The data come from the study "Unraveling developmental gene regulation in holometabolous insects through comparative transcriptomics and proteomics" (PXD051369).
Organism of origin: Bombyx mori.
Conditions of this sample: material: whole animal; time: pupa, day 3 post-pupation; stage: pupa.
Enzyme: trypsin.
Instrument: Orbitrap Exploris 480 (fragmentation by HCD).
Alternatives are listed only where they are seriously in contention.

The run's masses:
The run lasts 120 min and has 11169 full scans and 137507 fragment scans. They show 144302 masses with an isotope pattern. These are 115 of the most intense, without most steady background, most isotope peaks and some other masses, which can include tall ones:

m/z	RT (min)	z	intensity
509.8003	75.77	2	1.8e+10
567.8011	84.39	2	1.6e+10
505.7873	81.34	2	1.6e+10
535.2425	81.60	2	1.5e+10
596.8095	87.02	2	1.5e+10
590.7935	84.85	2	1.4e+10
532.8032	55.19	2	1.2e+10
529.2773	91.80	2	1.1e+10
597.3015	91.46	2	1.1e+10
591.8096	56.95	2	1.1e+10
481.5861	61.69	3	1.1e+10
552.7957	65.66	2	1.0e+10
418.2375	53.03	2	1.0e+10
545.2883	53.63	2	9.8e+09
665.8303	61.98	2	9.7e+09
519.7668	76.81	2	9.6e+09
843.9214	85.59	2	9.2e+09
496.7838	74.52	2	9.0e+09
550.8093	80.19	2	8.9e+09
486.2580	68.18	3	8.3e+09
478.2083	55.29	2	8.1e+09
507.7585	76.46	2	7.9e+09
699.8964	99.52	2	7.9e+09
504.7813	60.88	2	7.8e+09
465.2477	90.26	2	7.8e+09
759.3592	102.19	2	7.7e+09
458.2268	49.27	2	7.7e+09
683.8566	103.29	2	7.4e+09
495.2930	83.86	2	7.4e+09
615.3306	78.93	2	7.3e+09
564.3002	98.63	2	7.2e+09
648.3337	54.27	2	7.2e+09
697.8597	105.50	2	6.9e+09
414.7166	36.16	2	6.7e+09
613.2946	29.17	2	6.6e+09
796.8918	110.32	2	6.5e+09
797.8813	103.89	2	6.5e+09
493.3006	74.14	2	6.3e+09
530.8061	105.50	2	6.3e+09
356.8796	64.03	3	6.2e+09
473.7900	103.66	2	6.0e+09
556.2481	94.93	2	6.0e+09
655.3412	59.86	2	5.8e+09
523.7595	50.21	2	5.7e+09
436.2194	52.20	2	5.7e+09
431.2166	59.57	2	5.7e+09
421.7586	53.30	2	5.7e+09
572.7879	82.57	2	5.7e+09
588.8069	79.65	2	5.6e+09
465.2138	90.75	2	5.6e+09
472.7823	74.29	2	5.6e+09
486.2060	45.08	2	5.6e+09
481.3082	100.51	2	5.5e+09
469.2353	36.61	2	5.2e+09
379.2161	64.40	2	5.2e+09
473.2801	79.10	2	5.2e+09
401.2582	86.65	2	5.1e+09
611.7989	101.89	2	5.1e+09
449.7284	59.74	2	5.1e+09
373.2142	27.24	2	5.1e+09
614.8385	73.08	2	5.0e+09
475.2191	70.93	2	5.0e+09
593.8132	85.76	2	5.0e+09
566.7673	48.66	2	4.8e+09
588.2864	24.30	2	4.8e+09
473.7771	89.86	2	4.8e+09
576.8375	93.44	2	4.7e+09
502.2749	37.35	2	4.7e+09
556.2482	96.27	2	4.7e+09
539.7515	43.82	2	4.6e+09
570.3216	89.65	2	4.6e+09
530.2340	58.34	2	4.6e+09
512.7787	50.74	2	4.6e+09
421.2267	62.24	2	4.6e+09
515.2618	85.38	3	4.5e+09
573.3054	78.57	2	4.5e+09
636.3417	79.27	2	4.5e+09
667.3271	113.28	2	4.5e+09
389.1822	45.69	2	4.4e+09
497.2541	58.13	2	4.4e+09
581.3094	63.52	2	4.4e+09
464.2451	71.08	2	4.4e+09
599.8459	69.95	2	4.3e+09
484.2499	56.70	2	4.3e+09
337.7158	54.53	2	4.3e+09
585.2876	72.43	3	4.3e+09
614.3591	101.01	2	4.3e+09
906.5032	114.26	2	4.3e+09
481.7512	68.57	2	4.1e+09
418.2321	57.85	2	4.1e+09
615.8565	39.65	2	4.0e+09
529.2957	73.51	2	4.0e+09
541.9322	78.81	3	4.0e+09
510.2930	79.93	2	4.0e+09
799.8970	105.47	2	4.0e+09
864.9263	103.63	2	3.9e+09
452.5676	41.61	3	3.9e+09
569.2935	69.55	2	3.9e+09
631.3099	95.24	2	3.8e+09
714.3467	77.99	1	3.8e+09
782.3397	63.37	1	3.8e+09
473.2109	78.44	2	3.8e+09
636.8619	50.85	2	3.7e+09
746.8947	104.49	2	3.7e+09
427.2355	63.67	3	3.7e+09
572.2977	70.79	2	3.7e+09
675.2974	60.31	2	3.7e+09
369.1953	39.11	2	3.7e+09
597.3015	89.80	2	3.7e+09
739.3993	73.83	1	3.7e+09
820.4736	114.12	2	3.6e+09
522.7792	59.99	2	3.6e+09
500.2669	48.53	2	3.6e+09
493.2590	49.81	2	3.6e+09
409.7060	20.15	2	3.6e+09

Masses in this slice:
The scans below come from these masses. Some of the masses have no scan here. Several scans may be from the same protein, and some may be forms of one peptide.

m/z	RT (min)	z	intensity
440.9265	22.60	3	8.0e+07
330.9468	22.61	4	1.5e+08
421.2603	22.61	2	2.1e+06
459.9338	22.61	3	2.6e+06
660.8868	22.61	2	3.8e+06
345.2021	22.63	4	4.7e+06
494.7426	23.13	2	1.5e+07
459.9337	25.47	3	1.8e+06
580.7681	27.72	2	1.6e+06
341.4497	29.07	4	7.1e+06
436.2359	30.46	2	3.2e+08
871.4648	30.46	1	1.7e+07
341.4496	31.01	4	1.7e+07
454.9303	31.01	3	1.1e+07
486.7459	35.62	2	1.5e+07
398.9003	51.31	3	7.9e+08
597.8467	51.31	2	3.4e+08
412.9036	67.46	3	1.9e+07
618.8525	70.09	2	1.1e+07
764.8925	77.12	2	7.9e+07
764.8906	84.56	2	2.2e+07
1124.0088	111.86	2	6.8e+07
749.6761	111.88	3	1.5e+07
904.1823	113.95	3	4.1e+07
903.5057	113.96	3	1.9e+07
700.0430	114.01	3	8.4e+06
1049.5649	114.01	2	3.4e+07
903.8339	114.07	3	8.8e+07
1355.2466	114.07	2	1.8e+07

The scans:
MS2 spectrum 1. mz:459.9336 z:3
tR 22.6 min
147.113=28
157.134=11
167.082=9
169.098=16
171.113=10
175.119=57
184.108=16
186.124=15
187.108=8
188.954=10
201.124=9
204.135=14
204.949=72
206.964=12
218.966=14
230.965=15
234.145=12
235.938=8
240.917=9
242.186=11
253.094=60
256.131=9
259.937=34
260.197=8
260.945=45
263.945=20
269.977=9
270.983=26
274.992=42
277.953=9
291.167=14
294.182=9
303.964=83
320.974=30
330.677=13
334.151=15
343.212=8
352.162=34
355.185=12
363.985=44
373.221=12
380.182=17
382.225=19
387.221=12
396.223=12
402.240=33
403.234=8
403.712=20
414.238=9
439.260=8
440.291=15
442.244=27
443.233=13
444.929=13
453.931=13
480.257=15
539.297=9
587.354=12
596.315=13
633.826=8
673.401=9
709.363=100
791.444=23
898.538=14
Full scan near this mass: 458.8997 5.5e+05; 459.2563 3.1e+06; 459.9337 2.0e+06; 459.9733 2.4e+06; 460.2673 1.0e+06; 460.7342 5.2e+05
Peak assignments: [(147.113, "y1+"), (234.145, "y2+"), (402.240, "y4+"), (587.354, "y5+"), (294.182, "y5++"), (898.538, "y8+"), (253.094, "b2+"), (352.162, "b3+"), (480.257, "b4+"), (791.444, "b7+"), (396.223, "b7++"), (334.151, "b3-H2O+"), (330.677, "b6-H2O++"), (387.221, "b7-H2O++"), (453.931, "precursor-H2O+++"), (256.131, "internal PAS"), (440.291, "internal KPTL")]
Best hit: HDVKPTLK(cam)PASK [75%] / HDVKPTLKPASK(cam) [15%]
Source protein: Inter-alpha-trypsin inhibitor heavy chain H4-like (A0A8R2HM57)

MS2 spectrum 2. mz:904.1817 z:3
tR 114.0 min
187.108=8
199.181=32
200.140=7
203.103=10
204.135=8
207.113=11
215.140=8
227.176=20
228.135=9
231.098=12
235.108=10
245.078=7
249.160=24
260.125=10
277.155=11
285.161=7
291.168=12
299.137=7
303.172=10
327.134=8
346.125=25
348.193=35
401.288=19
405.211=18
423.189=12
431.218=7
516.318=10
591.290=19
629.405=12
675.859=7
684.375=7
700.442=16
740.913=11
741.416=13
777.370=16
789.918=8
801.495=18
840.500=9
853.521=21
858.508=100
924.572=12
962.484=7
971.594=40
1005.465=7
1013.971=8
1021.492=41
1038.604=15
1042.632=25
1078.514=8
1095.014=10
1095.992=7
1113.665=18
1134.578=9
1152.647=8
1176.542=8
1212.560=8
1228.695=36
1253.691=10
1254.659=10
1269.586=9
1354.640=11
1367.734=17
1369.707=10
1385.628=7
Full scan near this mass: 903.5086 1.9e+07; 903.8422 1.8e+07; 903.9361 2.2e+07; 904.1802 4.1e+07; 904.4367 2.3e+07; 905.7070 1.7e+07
Peak assignments: [(401.288, "y3+"), (516.318, "y4+"), (629.405, "y5+"), (700.442, "y6+"), (801.495, "y7+"), (858.508, "y8+"), (971.594, "y9+"), (1042.632, "y10+"), (1113.665, "y11+"), (1228.695, "y12+"), (227.176, "b2+"), (853.521, "b7+"), (1038.604, "b9+"), (1152.647, "b11+"), (1253.691, "b12+"), (1367.734, "b13+"), (684.375, "b13++"), (740.913, "b14++"), (840.500, "y8-H2O+"), (675.859, "b13-NH3++"), (789.918, "b15-NH3++"), (199.181, "a2+"), (200.140, "internal NI-CO"), (228.135, "internal NI"), (741.416, "b14++ isotope")]
Best hit: IIIDRLEANGGTNIDAALGTAIDLIR picked at isotope +2 [90%]
Source protein: Inter-alpha-trypsin inhibitor heavy chain H4-like (A0A8R2HM57)

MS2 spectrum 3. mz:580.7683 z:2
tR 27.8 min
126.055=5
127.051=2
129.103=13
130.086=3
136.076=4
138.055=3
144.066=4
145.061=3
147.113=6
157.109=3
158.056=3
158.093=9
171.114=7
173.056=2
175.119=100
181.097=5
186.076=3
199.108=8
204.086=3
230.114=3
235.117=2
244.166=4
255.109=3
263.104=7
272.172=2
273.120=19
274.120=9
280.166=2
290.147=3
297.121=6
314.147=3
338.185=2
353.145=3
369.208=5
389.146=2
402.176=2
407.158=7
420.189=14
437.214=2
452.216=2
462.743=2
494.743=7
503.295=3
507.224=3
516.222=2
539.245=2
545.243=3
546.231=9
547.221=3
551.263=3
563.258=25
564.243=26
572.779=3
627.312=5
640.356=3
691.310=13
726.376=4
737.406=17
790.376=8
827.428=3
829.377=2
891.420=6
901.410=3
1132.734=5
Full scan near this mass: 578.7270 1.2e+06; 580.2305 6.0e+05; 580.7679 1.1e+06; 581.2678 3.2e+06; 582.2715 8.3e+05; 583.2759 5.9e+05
Peak assignments: [(147.113, "y1+"), (244.166, "y2+"), (691.310, "y6+"), (790.376, "y7+"), (891.420, "y8+"), (494.743, "y9++"), (173.056, "b2+"), (129.103, "y1-H2O+"), (130.086, "y1-NH3+"), (627.312, "y6-CH4SO+"), (726.376, "y7-CH4SO+"), (827.428, "y8-CH4SO+"), (437.214, "y8-H2O++"), (462.743, "y9-CH4SO++"), (353.145, "b4-H2O+"), (452.216, "b5-H2O+"), (145.061, "a2+")]
Best hit: GDPTVGEM(ox)NPK [90%]
Source protein: Inter-alpha-trypsin inhibitor heavy chain H4-like (A0A8R2HM57)

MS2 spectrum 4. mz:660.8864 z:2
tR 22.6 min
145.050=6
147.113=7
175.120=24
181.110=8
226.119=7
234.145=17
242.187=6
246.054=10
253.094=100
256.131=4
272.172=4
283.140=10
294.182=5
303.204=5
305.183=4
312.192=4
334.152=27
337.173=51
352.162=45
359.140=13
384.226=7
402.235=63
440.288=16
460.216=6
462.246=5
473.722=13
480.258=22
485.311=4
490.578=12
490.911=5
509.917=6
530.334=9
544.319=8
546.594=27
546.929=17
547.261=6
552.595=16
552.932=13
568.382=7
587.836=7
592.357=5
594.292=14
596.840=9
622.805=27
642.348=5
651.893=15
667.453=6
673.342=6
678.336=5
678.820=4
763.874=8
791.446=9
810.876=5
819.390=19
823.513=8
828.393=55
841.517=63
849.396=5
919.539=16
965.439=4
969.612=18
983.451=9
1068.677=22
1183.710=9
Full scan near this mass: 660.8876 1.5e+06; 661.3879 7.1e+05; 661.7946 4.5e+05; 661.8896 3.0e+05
Peak assignments: [(147.113, "y1+"), (234.145, "y2+"), (305.183, "y3+"), (402.235, "y4+"), (530.334, "y5+"), (841.517, "y8+"), (969.612, "y9+"), (485.311, "y9++"), (1068.677, "y10+"), (1183.710, "y11+"), (592.357, "y11++"), (253.094, "b2+"), (352.162, "b3+"), (480.258, "b4+"), (791.446, "b7+"), (919.539, "b8+"), (544.319, "b10++"), (587.836, "b11++"), (384.226, "y4-H2O+"), (823.513, "y8-H2O+"), (334.152, "b3-H2O+"), (462.246, "b4-H2O+"), (242.187, "internal LK"), (256.131, "internal PAS"), (294.182, "internal PTL-H2O"), (312.192, "internal PTL"), (440.288, "internal KPTL")]
Best hit: HDVKPTLKPASK [99%]
Source protein: Inter-alpha-trypsin inhibitor heavy chain H4-like (A0A8R2HM57)

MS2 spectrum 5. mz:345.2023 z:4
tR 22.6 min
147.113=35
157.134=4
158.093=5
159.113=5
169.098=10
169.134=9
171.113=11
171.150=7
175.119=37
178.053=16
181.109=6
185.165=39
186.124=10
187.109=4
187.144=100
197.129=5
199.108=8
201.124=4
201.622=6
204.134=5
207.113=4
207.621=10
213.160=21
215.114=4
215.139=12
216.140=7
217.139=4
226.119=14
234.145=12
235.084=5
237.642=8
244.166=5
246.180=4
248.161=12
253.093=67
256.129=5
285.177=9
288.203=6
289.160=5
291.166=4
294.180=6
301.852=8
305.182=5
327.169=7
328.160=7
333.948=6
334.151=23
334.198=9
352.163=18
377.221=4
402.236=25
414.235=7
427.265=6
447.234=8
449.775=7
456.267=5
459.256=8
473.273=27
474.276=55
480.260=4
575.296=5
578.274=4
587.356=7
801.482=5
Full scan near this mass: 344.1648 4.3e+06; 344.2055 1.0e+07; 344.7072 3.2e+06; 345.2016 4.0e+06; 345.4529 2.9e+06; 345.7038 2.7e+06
Compared with scan 4, the neutral mass is about 57.02 Da heavier. The peaks in common include that scan's b2+, b3+, b4+, y1+, y2+, y3+ and y4+. Shifted by that mass: that scan's y5+ to 587.356.
Peak assignments: [(147.113, "y1+"), (234.145, "y2+"), (305.182, "y3+"), (402.236, "y4+"), (201.622, "y4++"), (587.356, "y5+"), (294.180, "y5++"), (801.482, "y7+"), (449.775, "y8++"), (253.093, "b2+"), (352.163, "b3+"), (480.260, "b4+"), (289.160, "b5++"), (285.177, "y5-H2O++"), (235.084, "b2-H2O+"), (334.151, "b3-H2O+"), (256.129, "internal PAS")]
Best hit: HDVKPTLK(cam)PASK [90%]
Source protein: Inter-alpha-trypsin inhibitor heavy chain H4-like (A0A8R2HM57)

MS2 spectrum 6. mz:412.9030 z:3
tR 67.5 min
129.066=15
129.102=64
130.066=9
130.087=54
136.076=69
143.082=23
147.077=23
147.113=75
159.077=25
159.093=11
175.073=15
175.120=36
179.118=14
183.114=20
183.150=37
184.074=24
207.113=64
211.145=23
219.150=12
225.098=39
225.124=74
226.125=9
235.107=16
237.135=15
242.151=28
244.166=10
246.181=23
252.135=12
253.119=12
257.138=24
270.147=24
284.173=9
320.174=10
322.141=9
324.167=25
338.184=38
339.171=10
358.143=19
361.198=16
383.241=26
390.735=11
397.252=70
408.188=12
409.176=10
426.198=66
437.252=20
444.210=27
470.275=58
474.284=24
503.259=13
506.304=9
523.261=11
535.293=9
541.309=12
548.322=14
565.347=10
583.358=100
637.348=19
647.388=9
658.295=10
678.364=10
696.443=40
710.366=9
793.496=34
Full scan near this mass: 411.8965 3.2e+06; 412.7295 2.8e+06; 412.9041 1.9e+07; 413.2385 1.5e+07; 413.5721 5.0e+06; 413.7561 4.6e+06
Peak assignments: [(147.113, "y1+"), (246.181, "y2+"), (383.241, "y3+"), (470.275, "y4+"), (583.358, "y5+"), (696.443, "y6+"), (793.496, "y7+"), (397.252, "y7++"), (270.147, "b2+"), (444.210, "b4+"), (129.102, "y1-H2O+"), (130.087, "y1-NH3+"), (565.347, "y5-H2O+"), (252.135, "b2-H2O+"), (253.119, "b2-NH3+"), (339.171, "b3-H2O+"), (426.198, "b4-H2O+"), (143.082, "a1+"), (242.151, "a2+"), (147.077, "internal SS-CO"), (175.073, "internal SS"), (183.150, "internal PL-CO"), (211.145, "internal PL"), (225.098, "internal SH"), (237.135, "internal HV"), (320.174, "internal LSH-H2O"), (324.167, "internal SHV"), (338.184, "internal LSH"), (437.252, "internal LSHV"), (548.322, "internal PLLSH"), (647.388, "internal PLLSHV")]
Best hit: (ac)-QVSSPLLSHVK [80%]
Source protein: Inter-alpha-trypsin inhibitor heavy chain H4-like (A0A8R2HM57), if the peptide is right

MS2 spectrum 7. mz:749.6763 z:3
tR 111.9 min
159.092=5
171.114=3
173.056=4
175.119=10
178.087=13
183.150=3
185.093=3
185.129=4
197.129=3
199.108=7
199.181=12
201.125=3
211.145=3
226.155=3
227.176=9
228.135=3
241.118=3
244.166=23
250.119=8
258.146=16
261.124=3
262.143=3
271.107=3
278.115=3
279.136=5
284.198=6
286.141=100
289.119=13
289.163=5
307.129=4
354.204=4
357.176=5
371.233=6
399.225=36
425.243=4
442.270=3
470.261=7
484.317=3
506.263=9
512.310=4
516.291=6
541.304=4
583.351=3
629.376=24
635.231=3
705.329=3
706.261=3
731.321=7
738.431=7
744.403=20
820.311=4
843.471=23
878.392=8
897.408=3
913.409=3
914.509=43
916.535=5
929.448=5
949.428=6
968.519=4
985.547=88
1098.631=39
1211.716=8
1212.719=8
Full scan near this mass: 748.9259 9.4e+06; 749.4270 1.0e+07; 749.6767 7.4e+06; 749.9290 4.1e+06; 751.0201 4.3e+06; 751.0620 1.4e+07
Peak assignments: [(244.166, "y2+"), (731.321, "y7+"), (878.392, "y8+"), (949.428, "y9+"), (278.115, "b2+"), (226.155, "y2-H2O+"), (820.311, "b8-H2O+"), (250.119, "a2+")]
Best hit: NYGSDEATIFSLAFGEDADPK [90%]
Source protein: Inter-alpha-trypsin inhibitor heavy chain H4-like (A0A8R2HM57)
Further peaks fit a co-eluting peptide: DGLLIAAVDLNLNR, 2+, precursor 748.93. Ions: b2+ 173.056, y1+ 175.119, b3+ 286.141, y2+ 289.163, b4+ 399.225, b5+ 512.310, y4+ 516.291, y5+ 629.376, y6+ 744.403, y7+ 843.471, y8+ 914.509, y9+ 985.547, y10+ 1098.631, y11+ 1211.716

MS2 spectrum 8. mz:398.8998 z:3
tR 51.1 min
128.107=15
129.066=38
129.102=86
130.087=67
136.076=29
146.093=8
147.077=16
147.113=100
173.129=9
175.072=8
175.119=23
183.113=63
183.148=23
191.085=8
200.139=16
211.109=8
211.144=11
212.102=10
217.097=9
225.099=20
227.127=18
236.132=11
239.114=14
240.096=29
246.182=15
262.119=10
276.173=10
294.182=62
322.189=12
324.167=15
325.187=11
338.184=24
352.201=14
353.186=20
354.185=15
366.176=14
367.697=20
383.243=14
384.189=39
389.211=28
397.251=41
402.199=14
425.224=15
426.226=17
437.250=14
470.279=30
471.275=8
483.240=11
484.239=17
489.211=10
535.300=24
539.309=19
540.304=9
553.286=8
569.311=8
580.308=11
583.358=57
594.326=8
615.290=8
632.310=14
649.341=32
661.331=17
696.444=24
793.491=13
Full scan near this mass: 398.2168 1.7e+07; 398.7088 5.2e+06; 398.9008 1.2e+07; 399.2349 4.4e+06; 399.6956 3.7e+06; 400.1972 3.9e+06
Peak assignments: [(147.113, "y1+"), (246.182, "y2+"), (383.243, "y3+"), (583.358, "y5+"), (696.444, "y6+"), (793.491, "y7+"), (397.251, "y7++"), (294.182, "y8+++"), (402.199, "b4+"), (129.102, "y1-H2O+"), (130.087, "y1-NH3+"), (227.127, "y4-NH3++"), (211.109, "b2-NH3+"), (384.189, "b4-H2O+"), (594.326, "b6-H2O+"), (200.139, "a2+"), (324.167, "internal SHV"), (338.184, "internal LSH"), (437.250, "internal LSHV")]
Best hit: QVSSPLLSHVK [99%]
Source protein: Inter-alpha-trypsin inhibitor heavy chain H4-like (A0A8R2HM57)

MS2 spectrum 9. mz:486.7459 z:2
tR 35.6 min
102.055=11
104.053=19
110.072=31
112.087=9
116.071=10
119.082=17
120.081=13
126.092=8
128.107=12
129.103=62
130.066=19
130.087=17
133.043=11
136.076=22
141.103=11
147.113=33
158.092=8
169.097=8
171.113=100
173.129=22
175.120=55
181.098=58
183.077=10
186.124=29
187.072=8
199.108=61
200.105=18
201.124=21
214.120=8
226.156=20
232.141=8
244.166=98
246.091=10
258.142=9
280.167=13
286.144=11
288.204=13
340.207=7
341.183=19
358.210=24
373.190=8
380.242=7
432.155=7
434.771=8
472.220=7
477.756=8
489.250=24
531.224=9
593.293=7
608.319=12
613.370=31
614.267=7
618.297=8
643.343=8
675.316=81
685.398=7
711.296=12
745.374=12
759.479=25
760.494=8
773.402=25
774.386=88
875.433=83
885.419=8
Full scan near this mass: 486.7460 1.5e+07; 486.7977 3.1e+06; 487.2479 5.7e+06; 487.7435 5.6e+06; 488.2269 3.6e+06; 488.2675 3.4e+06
Peak assignments: [(147.113, "y1+"), (244.166, "y2+"), (358.210, "y3+"), (489.250, "y4+"), (618.297, "y5+"), (675.316, "y6+"), (774.386, "y7+"), (875.433, "y8+"), (199.108, "b2+"), (129.103, "y1-H2O+"), (130.087, "y1-NH3+"), (226.156, "y2-H2O+"), (341.183, "y3-NH3+"), (472.220, "y4-NH3+"), (181.098, "b2-H2O+"), (280.167, "b3-H2O+"), (171.113, "a2+"), (173.129, "internal TV-CO"), (187.072, "internal GE"), (201.124, "internal TV"), (246.091, "internal MN"), (432.155, "internal GEMN"), (102.055, "imm. E"), (104.053, "imm. M")]
Best hit: PTVGEMNPK [99%]
Source protein: Inter-alpha-trypsin inhibitor heavy chain H4-like (A0A8R2HM57)

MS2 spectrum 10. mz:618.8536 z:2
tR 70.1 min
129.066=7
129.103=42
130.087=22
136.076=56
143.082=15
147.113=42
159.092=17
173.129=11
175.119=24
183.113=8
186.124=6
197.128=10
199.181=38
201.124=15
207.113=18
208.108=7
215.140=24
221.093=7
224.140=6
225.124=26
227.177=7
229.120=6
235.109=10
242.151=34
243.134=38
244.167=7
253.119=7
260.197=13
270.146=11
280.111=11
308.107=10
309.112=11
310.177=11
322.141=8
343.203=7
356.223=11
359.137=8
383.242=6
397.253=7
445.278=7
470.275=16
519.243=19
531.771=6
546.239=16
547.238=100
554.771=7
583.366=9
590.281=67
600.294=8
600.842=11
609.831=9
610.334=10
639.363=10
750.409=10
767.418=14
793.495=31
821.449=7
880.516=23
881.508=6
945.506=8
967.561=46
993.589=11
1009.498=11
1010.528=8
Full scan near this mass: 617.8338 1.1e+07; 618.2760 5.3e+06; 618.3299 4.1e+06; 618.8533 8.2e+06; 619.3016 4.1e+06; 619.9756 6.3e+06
Peak assignments: [(147.113, "y1+"), (383.242, "y3+"), (470.275, "y4+"), (583.366, "y5+"), (793.495, "y7+"), (397.253, "y7++"), (880.516, "y8+"), (967.561, "y9+"), (270.146, "b2+"), (129.103, "y1-H2O+"), (130.087, "y1-NH3+"), (253.119, "b2-NH3+"), (750.409, "b7-NH3+"), (143.082, "a1+"), (242.151, "a2+"), (610.334, "precursor-NH3++")]
Best hit: (ac)-QVSSPLLSHVK [30%]
Source protein: Inter-alpha-trypsin inhibitor heavy chain H4-like (A0A8R2HM57), if the peptide is right

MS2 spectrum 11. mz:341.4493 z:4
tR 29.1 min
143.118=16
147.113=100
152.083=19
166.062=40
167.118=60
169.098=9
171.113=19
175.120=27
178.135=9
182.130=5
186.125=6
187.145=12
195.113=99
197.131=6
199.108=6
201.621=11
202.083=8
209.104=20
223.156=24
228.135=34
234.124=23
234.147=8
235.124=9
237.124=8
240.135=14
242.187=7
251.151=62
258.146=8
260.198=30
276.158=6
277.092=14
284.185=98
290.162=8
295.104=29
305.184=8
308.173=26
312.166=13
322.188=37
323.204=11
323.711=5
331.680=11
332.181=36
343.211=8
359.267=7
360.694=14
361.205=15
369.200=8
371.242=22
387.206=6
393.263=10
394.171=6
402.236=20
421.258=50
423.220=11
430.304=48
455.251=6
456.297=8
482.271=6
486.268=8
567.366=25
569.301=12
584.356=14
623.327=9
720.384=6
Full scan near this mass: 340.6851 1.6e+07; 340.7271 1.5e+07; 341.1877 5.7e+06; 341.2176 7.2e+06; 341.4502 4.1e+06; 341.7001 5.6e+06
Relative to scan 5, the neutral mass is about 15.01 Da lighter. Shared peaks include that scan's y1+, y2+, y3+, y4+ and y4++.
Peak assignments: [(147.113, "y1+"), (234.147, "y2+"), (305.184, "y3+"), (402.236, "y4+"), (201.621, "y4++"), (421.258, "y8++"), (295.104, "b2+"), (394.171, "b3+"), (360.694, "b6++"), (277.092, "b2-H2O+"), (152.083, "a1+")]
Best hit: (ac)-HDVKPTLKPASK [85%]
Source protein: Inter-alpha-trypsin inhibitor heavy chain H4-like (A0A8R2HM57)

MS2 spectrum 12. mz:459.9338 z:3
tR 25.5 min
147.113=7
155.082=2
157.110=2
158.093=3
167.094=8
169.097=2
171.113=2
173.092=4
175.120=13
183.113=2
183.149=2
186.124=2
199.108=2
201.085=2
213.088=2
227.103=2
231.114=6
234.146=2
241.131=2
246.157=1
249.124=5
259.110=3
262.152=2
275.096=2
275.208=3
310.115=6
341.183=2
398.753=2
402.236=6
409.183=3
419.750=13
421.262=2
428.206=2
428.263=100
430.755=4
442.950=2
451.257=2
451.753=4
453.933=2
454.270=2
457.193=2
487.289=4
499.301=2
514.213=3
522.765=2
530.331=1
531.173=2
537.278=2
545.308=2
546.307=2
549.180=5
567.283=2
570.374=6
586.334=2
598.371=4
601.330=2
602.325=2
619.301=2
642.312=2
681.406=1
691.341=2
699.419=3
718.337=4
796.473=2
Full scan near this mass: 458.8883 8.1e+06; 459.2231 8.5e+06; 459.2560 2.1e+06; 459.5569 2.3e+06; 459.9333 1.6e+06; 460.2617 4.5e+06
Peak assignments: [(147.113, "y1+"), (234.146, "y2+"), (402.236, "y4+"), (530.331, "y5+"), (421.262, "y8++"), (310.115, "b2+"), (409.183, "b3+"), (537.278, "b4+"), (167.094, "a1+"), (453.933, "precursor-H2O+++"), (454.270, "precursor-H2O+++ isotope")]
Best hit: H(cam)DVKPTLKPASK [30%] / HD(cam)VKPTLKPASK [5%] / (cam)-HDVKPTLKPASK [5%]
Source protein: Inter-alpha-trypsin inhibitor heavy chain H4-like (A0A8R2HM57), if the peptide is right

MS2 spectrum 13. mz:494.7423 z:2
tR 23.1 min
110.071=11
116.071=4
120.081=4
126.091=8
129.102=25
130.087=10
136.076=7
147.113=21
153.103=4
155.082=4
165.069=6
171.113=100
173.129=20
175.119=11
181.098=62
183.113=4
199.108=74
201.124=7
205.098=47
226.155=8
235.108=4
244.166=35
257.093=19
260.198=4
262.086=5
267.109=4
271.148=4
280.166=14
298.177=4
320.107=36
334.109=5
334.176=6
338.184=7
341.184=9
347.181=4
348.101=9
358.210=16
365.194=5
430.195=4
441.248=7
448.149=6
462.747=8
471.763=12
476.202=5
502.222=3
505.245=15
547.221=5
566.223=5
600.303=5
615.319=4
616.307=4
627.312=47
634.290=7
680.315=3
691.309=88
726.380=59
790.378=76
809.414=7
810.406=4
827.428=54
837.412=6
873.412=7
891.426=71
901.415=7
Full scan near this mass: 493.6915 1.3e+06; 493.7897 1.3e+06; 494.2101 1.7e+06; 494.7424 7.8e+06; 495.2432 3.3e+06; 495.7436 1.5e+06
Against scan 9, this peptide measures about 15.99 Da heavier. Shared peaks include scan 9's b2+, y1+, y2+ and y3+. Shifted by that mass: that scan's y4+ to 505.245, y5+ to 634.290, y6+ to 691.309, y7+ to 790.378, y8+ to 891.426.
Peak assignments: [(147.113, "y1+"), (244.166, "y2+"), (358.210, "y3+"), (505.245, "y4+"), (634.290, "y5+"), (691.309, "y6+"), (790.378, "y7+"), (891.426, "y8+"), (199.108, "b2+"), (298.177, "b3+"), (129.102, "y1-H2O+"), (130.087, "y1-NH3+"), (226.155, "y2-H2O+"), (341.184, "y3-NH3+"), (441.248, "y4-CH4SO+"), (627.312, "y6-CH4SO+"), (726.380, "y7-CH4SO+"), (827.428, "y8-CH4SO+"), (873.412, "y8-H2O+"), (181.098, "b2-H2O+"), (280.166, "b3-H2O+"), (171.113, "a2+"), (462.747, "precursor-CH4SO++"), (173.129, "internal TV-CO"), (183.113, "internal TV-H2O"), (201.124, "internal TV"), (262.086, "internal M(ox)N"), (334.109, "internal GEM(ox)"), (448.149, "internal GEM(ox)N")]
Best hit: PTVGEM(ox)NPK [99%]
Source protein: Inter-alpha-trypsin inhibitor heavy chain H4-like (A0A8R2HM57)

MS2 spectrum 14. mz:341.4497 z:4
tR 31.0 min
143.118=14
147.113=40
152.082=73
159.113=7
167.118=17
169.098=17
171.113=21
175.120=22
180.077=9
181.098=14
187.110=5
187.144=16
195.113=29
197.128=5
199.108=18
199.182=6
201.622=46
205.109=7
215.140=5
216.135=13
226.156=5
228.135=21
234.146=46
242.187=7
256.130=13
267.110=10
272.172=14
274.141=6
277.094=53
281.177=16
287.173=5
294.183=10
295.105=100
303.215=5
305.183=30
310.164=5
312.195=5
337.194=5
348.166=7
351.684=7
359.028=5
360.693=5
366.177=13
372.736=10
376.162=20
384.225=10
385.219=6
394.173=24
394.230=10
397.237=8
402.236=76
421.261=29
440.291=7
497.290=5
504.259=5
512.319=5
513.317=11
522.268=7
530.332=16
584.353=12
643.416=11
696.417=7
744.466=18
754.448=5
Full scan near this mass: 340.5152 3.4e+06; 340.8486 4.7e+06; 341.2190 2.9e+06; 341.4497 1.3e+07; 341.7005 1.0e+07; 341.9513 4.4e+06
Same precursor as scan 11, but 2 min later. Recurring here: that scan's b2+, b3+, y1+, y2+, y3+, y4+, y4++ and y8++.
Peak assignments: [(147.113, "y1+"), (234.146, "y2+"), (305.183, "y3+"), (402.236, "y4+"), (201.622, "y4++"), (530.332, "y5+"), (643.416, "y6+"), (744.466, "y7+"), (372.736, "y7++"), (421.261, "y8++"), (281.177, "y8+++"), (180.077, "b1+"), (295.105, "b2+"), (394.173, "b3+"), (522.268, "b4+"), (310.164, "b5++"), (216.135, "y2-H2O+"), (287.173, "y3-H2O+"), (384.225, "y4-H2O+"), (512.319, "y5-H2O+"), (277.094, "b2-H2O+"), (376.162, "b3-H2O+"), (504.259, "b4-H2O+"), (351.684, "b6-H2O++"), (152.082, "a1+"), (267.110, "a2+"), (366.177, "a3+"), (337.194, "precursor-NH3++++"), (169.098, "internal PA"), (171.113, "internal PT-CO"), (181.098, "internal PT-H2O"), (187.144, "internal TL-CO"), (197.128, "internal TL-H2O"), (199.108, "internal PT"), (215.140, "internal TL"), (226.156, "internal KP"), (242.187, "internal LK"), (256.130, "internal PAS"), (294.183, "internal PTL-H2O"), (312.195, "internal PTL"), (440.291, "internal KPTL")]
Best hit: (ac)-HDVKPTLKPASK [85%]
Source protein: Inter-alpha-trypsin inhibitor heavy chain H4-like (A0A8R2HM57)

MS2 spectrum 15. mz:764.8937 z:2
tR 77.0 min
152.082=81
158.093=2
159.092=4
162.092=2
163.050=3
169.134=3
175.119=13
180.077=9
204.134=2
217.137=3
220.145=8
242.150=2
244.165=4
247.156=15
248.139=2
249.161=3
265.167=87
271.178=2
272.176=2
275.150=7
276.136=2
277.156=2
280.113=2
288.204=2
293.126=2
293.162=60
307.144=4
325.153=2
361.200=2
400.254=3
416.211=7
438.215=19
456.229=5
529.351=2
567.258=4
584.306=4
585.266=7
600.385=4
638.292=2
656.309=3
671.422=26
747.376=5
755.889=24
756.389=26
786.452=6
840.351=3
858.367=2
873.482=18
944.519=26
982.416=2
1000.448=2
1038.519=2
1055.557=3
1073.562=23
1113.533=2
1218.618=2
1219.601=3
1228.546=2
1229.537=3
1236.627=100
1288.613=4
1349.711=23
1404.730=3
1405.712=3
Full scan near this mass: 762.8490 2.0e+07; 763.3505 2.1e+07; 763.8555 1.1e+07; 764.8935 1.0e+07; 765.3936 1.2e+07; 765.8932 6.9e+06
Peak assignments: [(175.119, "y1+"), (288.204, "y2+"), (529.351, "y4+"), (600.385, "y5+"), (671.422, "y6+"), (786.452, "y7+"), (873.482, "y8+"), (944.519, "y9+"), (1073.562, "y10+"), (1236.627, "y11+"), (1349.711, "y12+"), (180.077, "b1+"), (293.162, "b2+"), (456.229, "b3+"), (585.266, "b4+"), (656.309, "b5+"), (858.367, "b7+"), (1000.448, "b9+"), (1113.533, "b10+"), (158.093, "y1-NH3+"), (271.178, "y2-NH3+"), (1055.557, "y10-H2O+"), (1218.618, "y11-H2O+"), (1219.601, "y11-NH3+"), (275.150, "b2-H2O+"), (438.215, "b3-H2O+"), (567.258, "b4-H2O+"), (638.292, "b5-H2O+"), (840.351, "b7-H2O+"), (152.082, "a1+"), (265.167, "a2+"), (755.889, "precursor-H2O++"), (242.150, "internal LQ"), (249.161, "internal IY-CO"), (277.156, "internal IY"), (756.389, "precursor-H2O++ isotope")]
Best hit: (ac)-HIYEASDAALQLR [75%]
Source protein: Inter-alpha-trypsin inhibitor heavy chain H4-like (A0A8R2HM57), if the peptide is right

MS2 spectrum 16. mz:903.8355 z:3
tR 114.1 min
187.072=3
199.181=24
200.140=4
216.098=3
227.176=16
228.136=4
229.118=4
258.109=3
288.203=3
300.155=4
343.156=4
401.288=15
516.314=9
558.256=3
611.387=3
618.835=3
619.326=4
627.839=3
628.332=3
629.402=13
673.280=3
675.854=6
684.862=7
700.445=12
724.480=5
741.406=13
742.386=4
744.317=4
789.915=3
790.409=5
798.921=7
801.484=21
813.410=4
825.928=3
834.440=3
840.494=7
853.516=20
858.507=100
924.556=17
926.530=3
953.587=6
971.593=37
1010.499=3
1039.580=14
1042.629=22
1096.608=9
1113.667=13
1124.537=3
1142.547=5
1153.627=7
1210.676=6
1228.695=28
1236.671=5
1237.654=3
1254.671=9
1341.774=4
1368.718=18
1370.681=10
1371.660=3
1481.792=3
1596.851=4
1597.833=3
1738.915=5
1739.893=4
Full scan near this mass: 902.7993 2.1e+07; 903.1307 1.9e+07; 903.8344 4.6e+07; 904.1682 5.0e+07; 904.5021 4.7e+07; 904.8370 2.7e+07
Peak assignments: [(288.203, "y2+"), (401.288, "y3+"), (516.314, "y4+"), (629.402, "y5+"), (700.445, "y6+"), (801.484, "y7+"), (858.507, "y8+"), (971.593, "y9+"), (1042.629, "y10+"), (1113.667, "y11+"), (1228.695, "y12+"), (1341.774, "y13+"), (227.176, "b2+"), (611.387, "b5+"), (724.480, "b6+"), (853.516, "b7+"), (924.556, "b8+"), (1039.580, "b9+"), (1096.608, "b10+"), (1153.627, "b11+"), (1254.671, "b12+"), (627.839, "b12++"), (1368.718, "b13+"), (684.862, "b13++"), (1481.792, "b14+"), (741.406, "b14++"), (798.921, "b15++"), (834.440, "b16++"), (1738.915, "b17+"), (840.494, "y8-H2O+"), (953.587, "y9-H2O+"), (1210.676, "y12-H2O+"), (1236.671, "b12-H2O+"), (1237.654, "b12-NH3+"), (618.835, "b12-H2O++"), (619.326, "b12-NH3++"), (675.854, "b13-H2O++"), (789.915, "b15-H2O++"), (790.409, "b15-NH3++"), (825.928, "b16-NH3++"), (199.181, "a2+"), (187.072, "internal AN(deam)"), (200.140, "internal NI-CO"), (216.098, "internal TN"), (228.136, "internal NI"), (229.118, "internal ID"), (258.109, "internal DAA"), (300.155, "internal IDA")]
Best hit: IIIDRLEAN(deam)GGTNIDAALGTAIDLIR [99%]
Source protein: Inter-alpha-trypsin inhibitor heavy chain H4-like (A0A8R2HM57)

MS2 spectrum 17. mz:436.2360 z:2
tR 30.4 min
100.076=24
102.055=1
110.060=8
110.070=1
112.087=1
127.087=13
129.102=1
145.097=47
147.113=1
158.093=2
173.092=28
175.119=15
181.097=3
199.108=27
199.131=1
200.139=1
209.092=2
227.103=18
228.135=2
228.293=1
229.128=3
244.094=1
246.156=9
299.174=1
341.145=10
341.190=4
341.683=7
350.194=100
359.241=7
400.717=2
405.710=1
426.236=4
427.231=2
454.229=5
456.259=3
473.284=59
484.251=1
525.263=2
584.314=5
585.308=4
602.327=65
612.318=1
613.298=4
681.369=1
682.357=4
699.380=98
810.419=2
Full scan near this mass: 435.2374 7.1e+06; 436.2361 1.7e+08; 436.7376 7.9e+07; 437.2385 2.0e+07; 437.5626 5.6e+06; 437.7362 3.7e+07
Peak assignments: [(175.119, "y1+"), (246.156, "y2+"), (359.241, "y3+"), (473.284, "y4+"), (602.327, "y5+"), (699.380, "y6+"), (350.194, "y6++"), (400.717, "y7++"), (173.092, "b2+"), (158.093, "y1-NH3+"), (229.128, "y2-NH3+"), (456.259, "y4-NH3+"), (584.314, "y5-H2O+"), (681.369, "y6-H2O+"), (682.357, "y6-NH3+"), (341.190, "y6-H2O++"), (341.683, "y6-NH3++"), (145.097, "a2+"), (427.231, "precursor-H2O++"), (181.097, "internal TP-H2O"), (199.108, "internal TP"), (200.139, "internal NI-CO"), (209.092, "internal PE-H2O"), (227.103, "internal PE"), (228.135, "internal NI"), (244.094, "internal EN"), (299.174, "internal NIA"), (341.145, "internal PEN"), (454.229, "internal PENI"), (102.055, "imm. E"), (112.087, "imm. R-NH3")]
Best hit: ATPENIAR [99%]
Source protein: Inter-alpha-trypsin inhibitor heavy chain H4-like (A0A8R2HM57)

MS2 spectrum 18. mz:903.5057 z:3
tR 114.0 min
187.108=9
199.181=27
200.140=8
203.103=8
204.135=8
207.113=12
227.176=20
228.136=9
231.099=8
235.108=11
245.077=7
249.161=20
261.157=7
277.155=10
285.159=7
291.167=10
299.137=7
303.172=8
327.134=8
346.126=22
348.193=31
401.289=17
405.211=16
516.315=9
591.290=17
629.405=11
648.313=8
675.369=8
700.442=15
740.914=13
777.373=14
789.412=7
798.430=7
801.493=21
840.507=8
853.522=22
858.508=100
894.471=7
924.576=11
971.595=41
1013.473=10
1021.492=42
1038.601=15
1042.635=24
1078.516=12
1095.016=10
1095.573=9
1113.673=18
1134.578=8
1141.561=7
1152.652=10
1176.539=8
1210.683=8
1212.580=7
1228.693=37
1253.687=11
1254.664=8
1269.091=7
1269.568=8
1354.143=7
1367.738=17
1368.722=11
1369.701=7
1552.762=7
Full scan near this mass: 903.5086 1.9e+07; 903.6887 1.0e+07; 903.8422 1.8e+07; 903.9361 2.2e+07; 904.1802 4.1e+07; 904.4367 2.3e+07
Compared with scan 16, the neutral mass is about 0.99 Da lighter. The peaks in common include that scan's y5+, y6+, y7+, y8+, y9+, y10+, y11+ and y12+. Moved by the same mass, divided by the ion's charge: scan 16's b9+ to 1038.601, b11+ to 1152.652, b12+ to 1253.687, b13+ to 1367.738, b14++ to 740.914.
Peak assignments: [(401.289, "y3+"), (516.315, "y4+"), (629.405, "y5+"), (700.442, "y6+"), (801.493, "y7+"), (858.508, "y8+"), (971.595, "y9+"), (1042.635, "y10+"), (1113.673, "y11+"), (1228.693, "y12+"), (227.176, "b2+"), (853.522, "b7+"), (1038.601, "b9+"), (1152.652, "b11+"), (1253.687, "b12+"), (1367.738, "b13+"), (740.914, "b14++"), (798.430, "b15++"), (840.507, "y8-H2O+"), (1210.683, "y12-H2O+"), (675.369, "b13-H2O++"), (789.412, "b15-H2O++"), (199.181, "a2+"), (200.140, "internal NI-CO"), (228.136, "internal NI")]
Best hit: IIIDRLEANGGTNIDAALGTAIDLIR [99%]
Source protein: Inter-alpha-trypsin inhibitor heavy chain H4-like (A0A8R2HM57)

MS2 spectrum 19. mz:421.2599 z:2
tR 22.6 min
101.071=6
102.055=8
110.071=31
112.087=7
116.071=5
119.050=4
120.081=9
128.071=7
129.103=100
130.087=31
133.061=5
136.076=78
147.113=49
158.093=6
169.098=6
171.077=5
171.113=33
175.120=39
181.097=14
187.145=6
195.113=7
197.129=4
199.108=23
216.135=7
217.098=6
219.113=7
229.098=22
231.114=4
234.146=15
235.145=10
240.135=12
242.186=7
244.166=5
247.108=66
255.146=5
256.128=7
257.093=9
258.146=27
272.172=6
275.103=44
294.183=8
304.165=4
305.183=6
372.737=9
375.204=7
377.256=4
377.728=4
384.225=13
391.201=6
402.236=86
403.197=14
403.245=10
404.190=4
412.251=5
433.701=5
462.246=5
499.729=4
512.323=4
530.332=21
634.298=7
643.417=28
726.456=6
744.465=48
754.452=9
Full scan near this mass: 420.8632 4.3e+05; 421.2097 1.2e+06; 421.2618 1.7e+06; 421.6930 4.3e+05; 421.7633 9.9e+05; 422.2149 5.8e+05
Relative to scan 4, the neutral mass is about 479.25 Da lighter. The peaks in common include scan 4's y1+, y2+, y3+, y4+ and y5+.
Peak assignments: [(147.113, "y1+"), (234.146, "y2+"), (305.183, "y3+"), (402.236, "y4+"), (530.332, "y5+"), (643.417, "y6+"), (744.465, "y7+"), (372.737, "y7++"), (199.108, "b2+"), (129.103, "y1-H2O+"), (130.087, "y1-NH3+"), (216.135, "y2-H2O+"), (384.225, "y4-H2O+"), (512.323, "y5-H2O+"), (726.456, "y7-H2O+"), (181.097, "b2-H2O+"), (294.183, "b3-H2O+"), (171.113, "a2+"), (256.128, "internal PAS")]
Best hit: PTLKPASK [99%]
Source protein: Inter-alpha-trypsin inhibitor heavy chain H4-like (A0A8R2HM57)

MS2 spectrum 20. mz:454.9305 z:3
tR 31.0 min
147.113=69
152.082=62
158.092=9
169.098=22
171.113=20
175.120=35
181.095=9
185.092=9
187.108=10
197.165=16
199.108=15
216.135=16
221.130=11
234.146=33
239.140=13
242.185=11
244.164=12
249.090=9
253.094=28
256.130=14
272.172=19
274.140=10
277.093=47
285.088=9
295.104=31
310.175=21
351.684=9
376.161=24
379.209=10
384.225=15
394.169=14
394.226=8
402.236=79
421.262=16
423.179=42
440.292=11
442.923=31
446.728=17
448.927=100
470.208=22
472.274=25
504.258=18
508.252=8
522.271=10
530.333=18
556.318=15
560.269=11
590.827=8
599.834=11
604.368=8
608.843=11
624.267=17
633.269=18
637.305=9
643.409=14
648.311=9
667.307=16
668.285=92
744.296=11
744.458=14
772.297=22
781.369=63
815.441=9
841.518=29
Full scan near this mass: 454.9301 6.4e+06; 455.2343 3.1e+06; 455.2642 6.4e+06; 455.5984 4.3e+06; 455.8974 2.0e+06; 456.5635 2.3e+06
Same neutral mass as scan 14, at another charge and at about the same time. Shared peaks include scan 14's b4+, y1+, y2+, y4+, y5+, y6+, y7+ and y8++.
Peak assignments: [(147.113, "y1+"), (234.146, "y2+"), (402.236, "y4+"), (530.333, "y5+"), (643.409, "y6+"), (744.458, "y7+"), (841.518, "y8+"), (421.262, "y8++"), (295.104, "b2+"), (394.169, "b3+"), (522.271, "b4+"), (608.843, "b11++"), (216.135, "y2-H2O+"), (384.225, "y4-H2O+"), (277.093, "b2-H2O+"), (376.161, "b3-H2O+"), (504.258, "b4-H2O+"), (351.684, "b6-H2O++"), (815.441, "b7-H2O+"), (472.274, "b8-H2O++"), (556.318, "b10-H2O++"), (599.834, "b11-H2O++"), (152.082, "a1+"), (448.927, "precursor-H2O+++"), (169.098, "internal PA"), (171.113, "internal PT-CO"), (199.108, "internal PT"), (242.185, "internal LK"), (256.130, "internal PAS")]
Best hit: (ac)-HDVKPTLKPASK [80%]
Source protein: Inter-alpha-trypsin inhibitor heavy chain H4-like (A0A8R2HM57), if the peptide is right

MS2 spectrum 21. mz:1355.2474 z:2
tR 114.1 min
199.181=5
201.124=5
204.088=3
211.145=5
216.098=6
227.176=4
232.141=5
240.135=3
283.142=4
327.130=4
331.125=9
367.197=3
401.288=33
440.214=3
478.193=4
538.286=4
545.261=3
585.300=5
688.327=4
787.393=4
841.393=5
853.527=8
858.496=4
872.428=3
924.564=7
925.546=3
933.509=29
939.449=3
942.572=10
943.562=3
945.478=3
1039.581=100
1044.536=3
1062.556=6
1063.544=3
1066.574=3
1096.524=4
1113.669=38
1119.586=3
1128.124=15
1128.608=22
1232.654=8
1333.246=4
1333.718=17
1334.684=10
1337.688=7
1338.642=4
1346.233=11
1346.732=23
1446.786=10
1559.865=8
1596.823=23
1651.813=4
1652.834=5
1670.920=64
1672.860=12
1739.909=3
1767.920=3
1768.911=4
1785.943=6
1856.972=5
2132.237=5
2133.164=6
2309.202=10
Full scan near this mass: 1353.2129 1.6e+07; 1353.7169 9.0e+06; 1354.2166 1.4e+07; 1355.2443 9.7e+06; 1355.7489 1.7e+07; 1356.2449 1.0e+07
The same neutral mass as scan 16, in a different charge state and at about the same time. Shared peaks include that scan's b2+, b7+, b8+, b9+, y3+, y8+ and y11+.
Peak assignments: [(401.288, "y3+"), (858.496, "y8+"), (1113.669, "y11+"), (1670.920, "y17+"), (1785.943, "y18+"), (1856.972, "y19+"), (1128.124, "y22++"), (227.176, "b2+"), (853.527, "b7+"), (924.564, "b8+"), (1039.581, "b9+"), (1596.823, "b15+"), (2309.202, "b23+"), (1767.920, "y18-H2O+"), (1768.911, "y18-NH3+"), (1119.586, "y22-NH3++"), (199.181, "a2+"), (1346.233, "precursor-H2O++"), (1346.732, "precursor-NH3++"), (216.098, "internal TN"), (331.125, "internal N(deam)GGT")]
Best hit: IIIDRLEAN(deam)GGTNIDAALGTAIDLIR [90%]
Source protein: Inter-alpha-trypsin inhibitor heavy chain H4-like (A0A8R2HM57)

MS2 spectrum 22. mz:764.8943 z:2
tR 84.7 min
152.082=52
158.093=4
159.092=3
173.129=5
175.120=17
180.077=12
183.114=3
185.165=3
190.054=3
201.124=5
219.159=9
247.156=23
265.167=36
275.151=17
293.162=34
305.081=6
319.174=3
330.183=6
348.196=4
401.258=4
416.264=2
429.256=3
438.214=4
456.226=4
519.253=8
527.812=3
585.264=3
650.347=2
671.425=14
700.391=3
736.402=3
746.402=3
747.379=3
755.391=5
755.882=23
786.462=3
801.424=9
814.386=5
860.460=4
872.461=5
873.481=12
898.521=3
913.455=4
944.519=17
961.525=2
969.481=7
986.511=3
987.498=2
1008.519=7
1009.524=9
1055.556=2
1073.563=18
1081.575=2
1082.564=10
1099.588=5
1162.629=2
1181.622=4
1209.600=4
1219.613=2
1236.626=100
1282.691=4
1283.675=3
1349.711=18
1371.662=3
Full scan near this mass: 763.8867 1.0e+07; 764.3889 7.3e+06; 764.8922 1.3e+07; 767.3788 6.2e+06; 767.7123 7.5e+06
Peak assignments: [(175.120, "y1+"), (416.264, "y3+"), (671.425, "y6+"), (873.481, "y8+"), (944.519, "y9+"), (1073.563, "y10+"), (1236.626, "y11+"), (1349.711, "y12+"), (180.077, "b1+"), (293.162, "b2+"), (456.226, "b3+"), (585.264, "b4+"), (158.093, "y1-NH3+"), (1055.556, "y10-H2O+"), (275.151, "b2-H2O+"), (438.214, "b3-H2O+"), (152.082, "a1+"), (265.167, "a2+"), (755.882, "precursor-H2O++")]
Best hit: (ac)-HIYEASDAALQLR [85%]
Source protein: Inter-alpha-trypsin inhibitor heavy chain H4-like (A0A8R2HM57)

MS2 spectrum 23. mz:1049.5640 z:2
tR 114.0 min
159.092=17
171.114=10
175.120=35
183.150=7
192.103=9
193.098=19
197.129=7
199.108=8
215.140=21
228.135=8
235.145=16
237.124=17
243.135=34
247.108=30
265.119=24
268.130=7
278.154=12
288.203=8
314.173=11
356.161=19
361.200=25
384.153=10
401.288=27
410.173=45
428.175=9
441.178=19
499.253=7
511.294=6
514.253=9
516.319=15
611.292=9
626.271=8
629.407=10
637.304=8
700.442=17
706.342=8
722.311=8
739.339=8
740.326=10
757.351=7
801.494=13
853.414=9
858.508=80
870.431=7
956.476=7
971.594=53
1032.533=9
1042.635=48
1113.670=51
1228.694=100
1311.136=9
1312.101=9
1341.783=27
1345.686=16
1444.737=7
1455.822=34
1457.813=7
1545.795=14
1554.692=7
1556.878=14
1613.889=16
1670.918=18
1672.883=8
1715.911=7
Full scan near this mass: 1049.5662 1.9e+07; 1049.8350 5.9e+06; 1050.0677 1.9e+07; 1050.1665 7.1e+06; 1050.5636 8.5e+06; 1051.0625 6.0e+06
Compared with scan 18, the neutral mass is about 610.38 Da lighter. Shared peaks include that scan's y5+, y6+, y7+, y8+, y9+, y10+, y11+ and y12+. Moved by the same mass: that scan's b7+ to 243.135 (b2+ here), b13+ to 757.351 (b8+ here).
Peak assignments: [(175.120, "y1+"), (288.203, "y2+"), (401.288, "y3+"), (516.319, "y4+"), (629.407, "y5+"), (700.442, "y6+"), (801.494, "y7+"), (858.508, "y8+"), (971.594, "y9+"), (1042.635, "y10+"), (1113.670, "y11+"), (1228.694, "y12+"), (1341.783, "y13+"), (1455.822, "y14+"), (1556.878, "y15+"), (1613.889, "y16+"), (1670.918, "y17+"), (243.135, "b2+"), (314.173, "b3+"), (757.351, "b8+"), (870.431, "b9+"), (739.339, "b8-H2O+"), (740.326, "b8-NH3+"), (853.414, "b9-NH3+"), (215.140, "a2+"), (171.114, "internal LG"), (228.135, "internal NI")]
Best hit: LEANGGTNIDAALGTAIDLIR [99%]
Source protein: Inter-alpha-trypsin inhibitor heavy chain H4-like (A0A8R2HM57)

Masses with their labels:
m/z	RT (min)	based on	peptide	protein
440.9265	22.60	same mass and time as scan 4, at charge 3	HDVKPTLKPASK	Inter-alpha-trypsin inhibitor heavy chain H4-like (A0A8R2HM57)
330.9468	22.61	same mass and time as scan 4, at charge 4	HDVKPTLKPASK	Inter-alpha-trypsin inhibitor heavy chain H4-like (A0A8R2HM57)
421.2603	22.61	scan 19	PTLKPASK	Inter-alpha-trypsin inhibitor heavy chain H4-like (A0A8R2HM57)
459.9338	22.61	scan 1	HDVKPTLK(cam)PASK (site uncertain)	Inter-alpha-trypsin inhibitor heavy chain H4-like (A0A8R2HM57)
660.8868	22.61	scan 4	HDVKPTLKPASK	Inter-alpha-trypsin inhibitor heavy chain H4-like (A0A8R2HM57)
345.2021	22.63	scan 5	HDVKPTLK(cam)PASK	Inter-alpha-trypsin inhibitor heavy chain H4-like (A0A8R2HM57)
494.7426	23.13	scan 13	PTVGEM(ox)NPK	Inter-alpha-trypsin inhibitor heavy chain H4-like (A0A8R2HM57)
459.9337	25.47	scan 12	H(cam)DVKPTLKPASK (only a guess)	Inter-alpha-trypsin inhibitor heavy chain H4-like (A0A8R2HM57), if the peptide is right
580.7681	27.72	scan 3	GDPTVGEM(ox)NPK	Inter-alpha-trypsin inhibitor heavy chain H4-like (A0A8R2HM57)
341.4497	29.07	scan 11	(ac)-HDVKPTLKPASK	Inter-alpha-trypsin inhibitor heavy chain H4-like (A0A8R2HM57)
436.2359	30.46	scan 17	ATPENIAR	Inter-alpha-trypsin inhibitor heavy chain H4-like (A0A8R2HM57)
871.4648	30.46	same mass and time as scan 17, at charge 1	ATPENIAR	Inter-alpha-trypsin inhibitor heavy chain H4-like (A0A8R2HM57)
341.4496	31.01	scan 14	(ac)-HDVKPTLKPASK	Inter-alpha-trypsin inhibitor heavy chain H4-like (A0A8R2HM57)
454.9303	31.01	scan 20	(ac)-HDVKPTLKPASK (uncertain)	Inter-alpha-trypsin inhibitor heavy chain H4-like (A0A8R2HM57), if the peptide is right
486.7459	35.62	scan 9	PTVGEMNPK	Inter-alpha-trypsin inhibitor heavy chain H4-like (A0A8R2HM57)
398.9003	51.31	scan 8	QVSSPLLSHVK	Inter-alpha-trypsin inhibitor heavy chain H4-like (A0A8R2HM57)
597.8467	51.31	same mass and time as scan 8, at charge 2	QVSSPLLSHVK	Inter-alpha-trypsin inhibitor heavy chain H4-like (A0A8R2HM57)
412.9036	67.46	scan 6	(ac)-QVSSPLLSHVK (uncertain)	Inter-alpha-trypsin inhibitor heavy chain H4-like (A0A8R2HM57), if the peptide is right
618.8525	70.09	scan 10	(ac)-QVSSPLLSHVK (only a guess)	Inter-alpha-trypsin inhibitor heavy chain H4-like (A0A8R2HM57), if the peptide is right
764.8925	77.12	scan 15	(ac)-HIYEASDAALQLR (uncertain)	Inter-alpha-trypsin inhibitor heavy chain H4-like (A0A8R2HM57), if the peptide is right
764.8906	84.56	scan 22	(ac)-HIYEASDAALQLR	Inter-alpha-trypsin inhibitor heavy chain H4-like (A0A8R2HM57)
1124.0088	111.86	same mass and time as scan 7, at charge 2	NYGSDEATIFSLAFGEDADPK	Inter-alpha-trypsin inhibitor heavy chain H4-like (A0A8R2HM57)
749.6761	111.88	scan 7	NYGSDEATIFSLAFGEDADPK	Inter-alpha-trypsin inhibitor heavy chain H4-like (A0A8R2HM57)
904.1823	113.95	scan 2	IIIDRLEANGGTNIDAALGTAIDLIR picked at isotope +2	Inter-alpha-trypsin inhibitor heavy chain H4-like (A0A8R2HM57)
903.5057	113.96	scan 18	IIIDRLEANGGTNIDAALGTAIDLIR	Inter-alpha-trypsin inhibitor heavy chain H4-like (A0A8R2HM57)
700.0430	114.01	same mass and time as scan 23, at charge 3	LEANGGTNIDAALGTAIDLIR	Inter-alpha-trypsin inhibitor heavy chain H4-like (A0A8R2HM57)
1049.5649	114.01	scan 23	LEANGGTNIDAALGTAIDLIR	Inter-alpha-trypsin inhibitor heavy chain H4-like (A0A8R2HM57)
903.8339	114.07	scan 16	IIIDRLEAN(deam)GGTNIDAALGTAIDLIR	Inter-alpha-trypsin inhibitor heavy chain H4-like (A0A8R2HM57)
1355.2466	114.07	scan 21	IIIDRLEAN(deam)GGTNIDAALGTAIDLIR	Inter-alpha-trypsin inhibitor heavy chain H4-like (A0A8R2HM57)

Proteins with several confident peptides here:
- Scans 1, 2, 3, 4, 5, 7, 8, 9, 11, 13, 14, 16, 17, 18, 19, 21, 22 and 23: 10 peptides of Inter-alpha-trypsin inhibitor heavy chain H4-like (A0A8R2HM57). These scans cover residues 385-404, 407-432, 462-472, 482-502, 517-529 and 534-544 of its 898 residues. Scans 6, 10, 12, 15 and 20 may belong here too.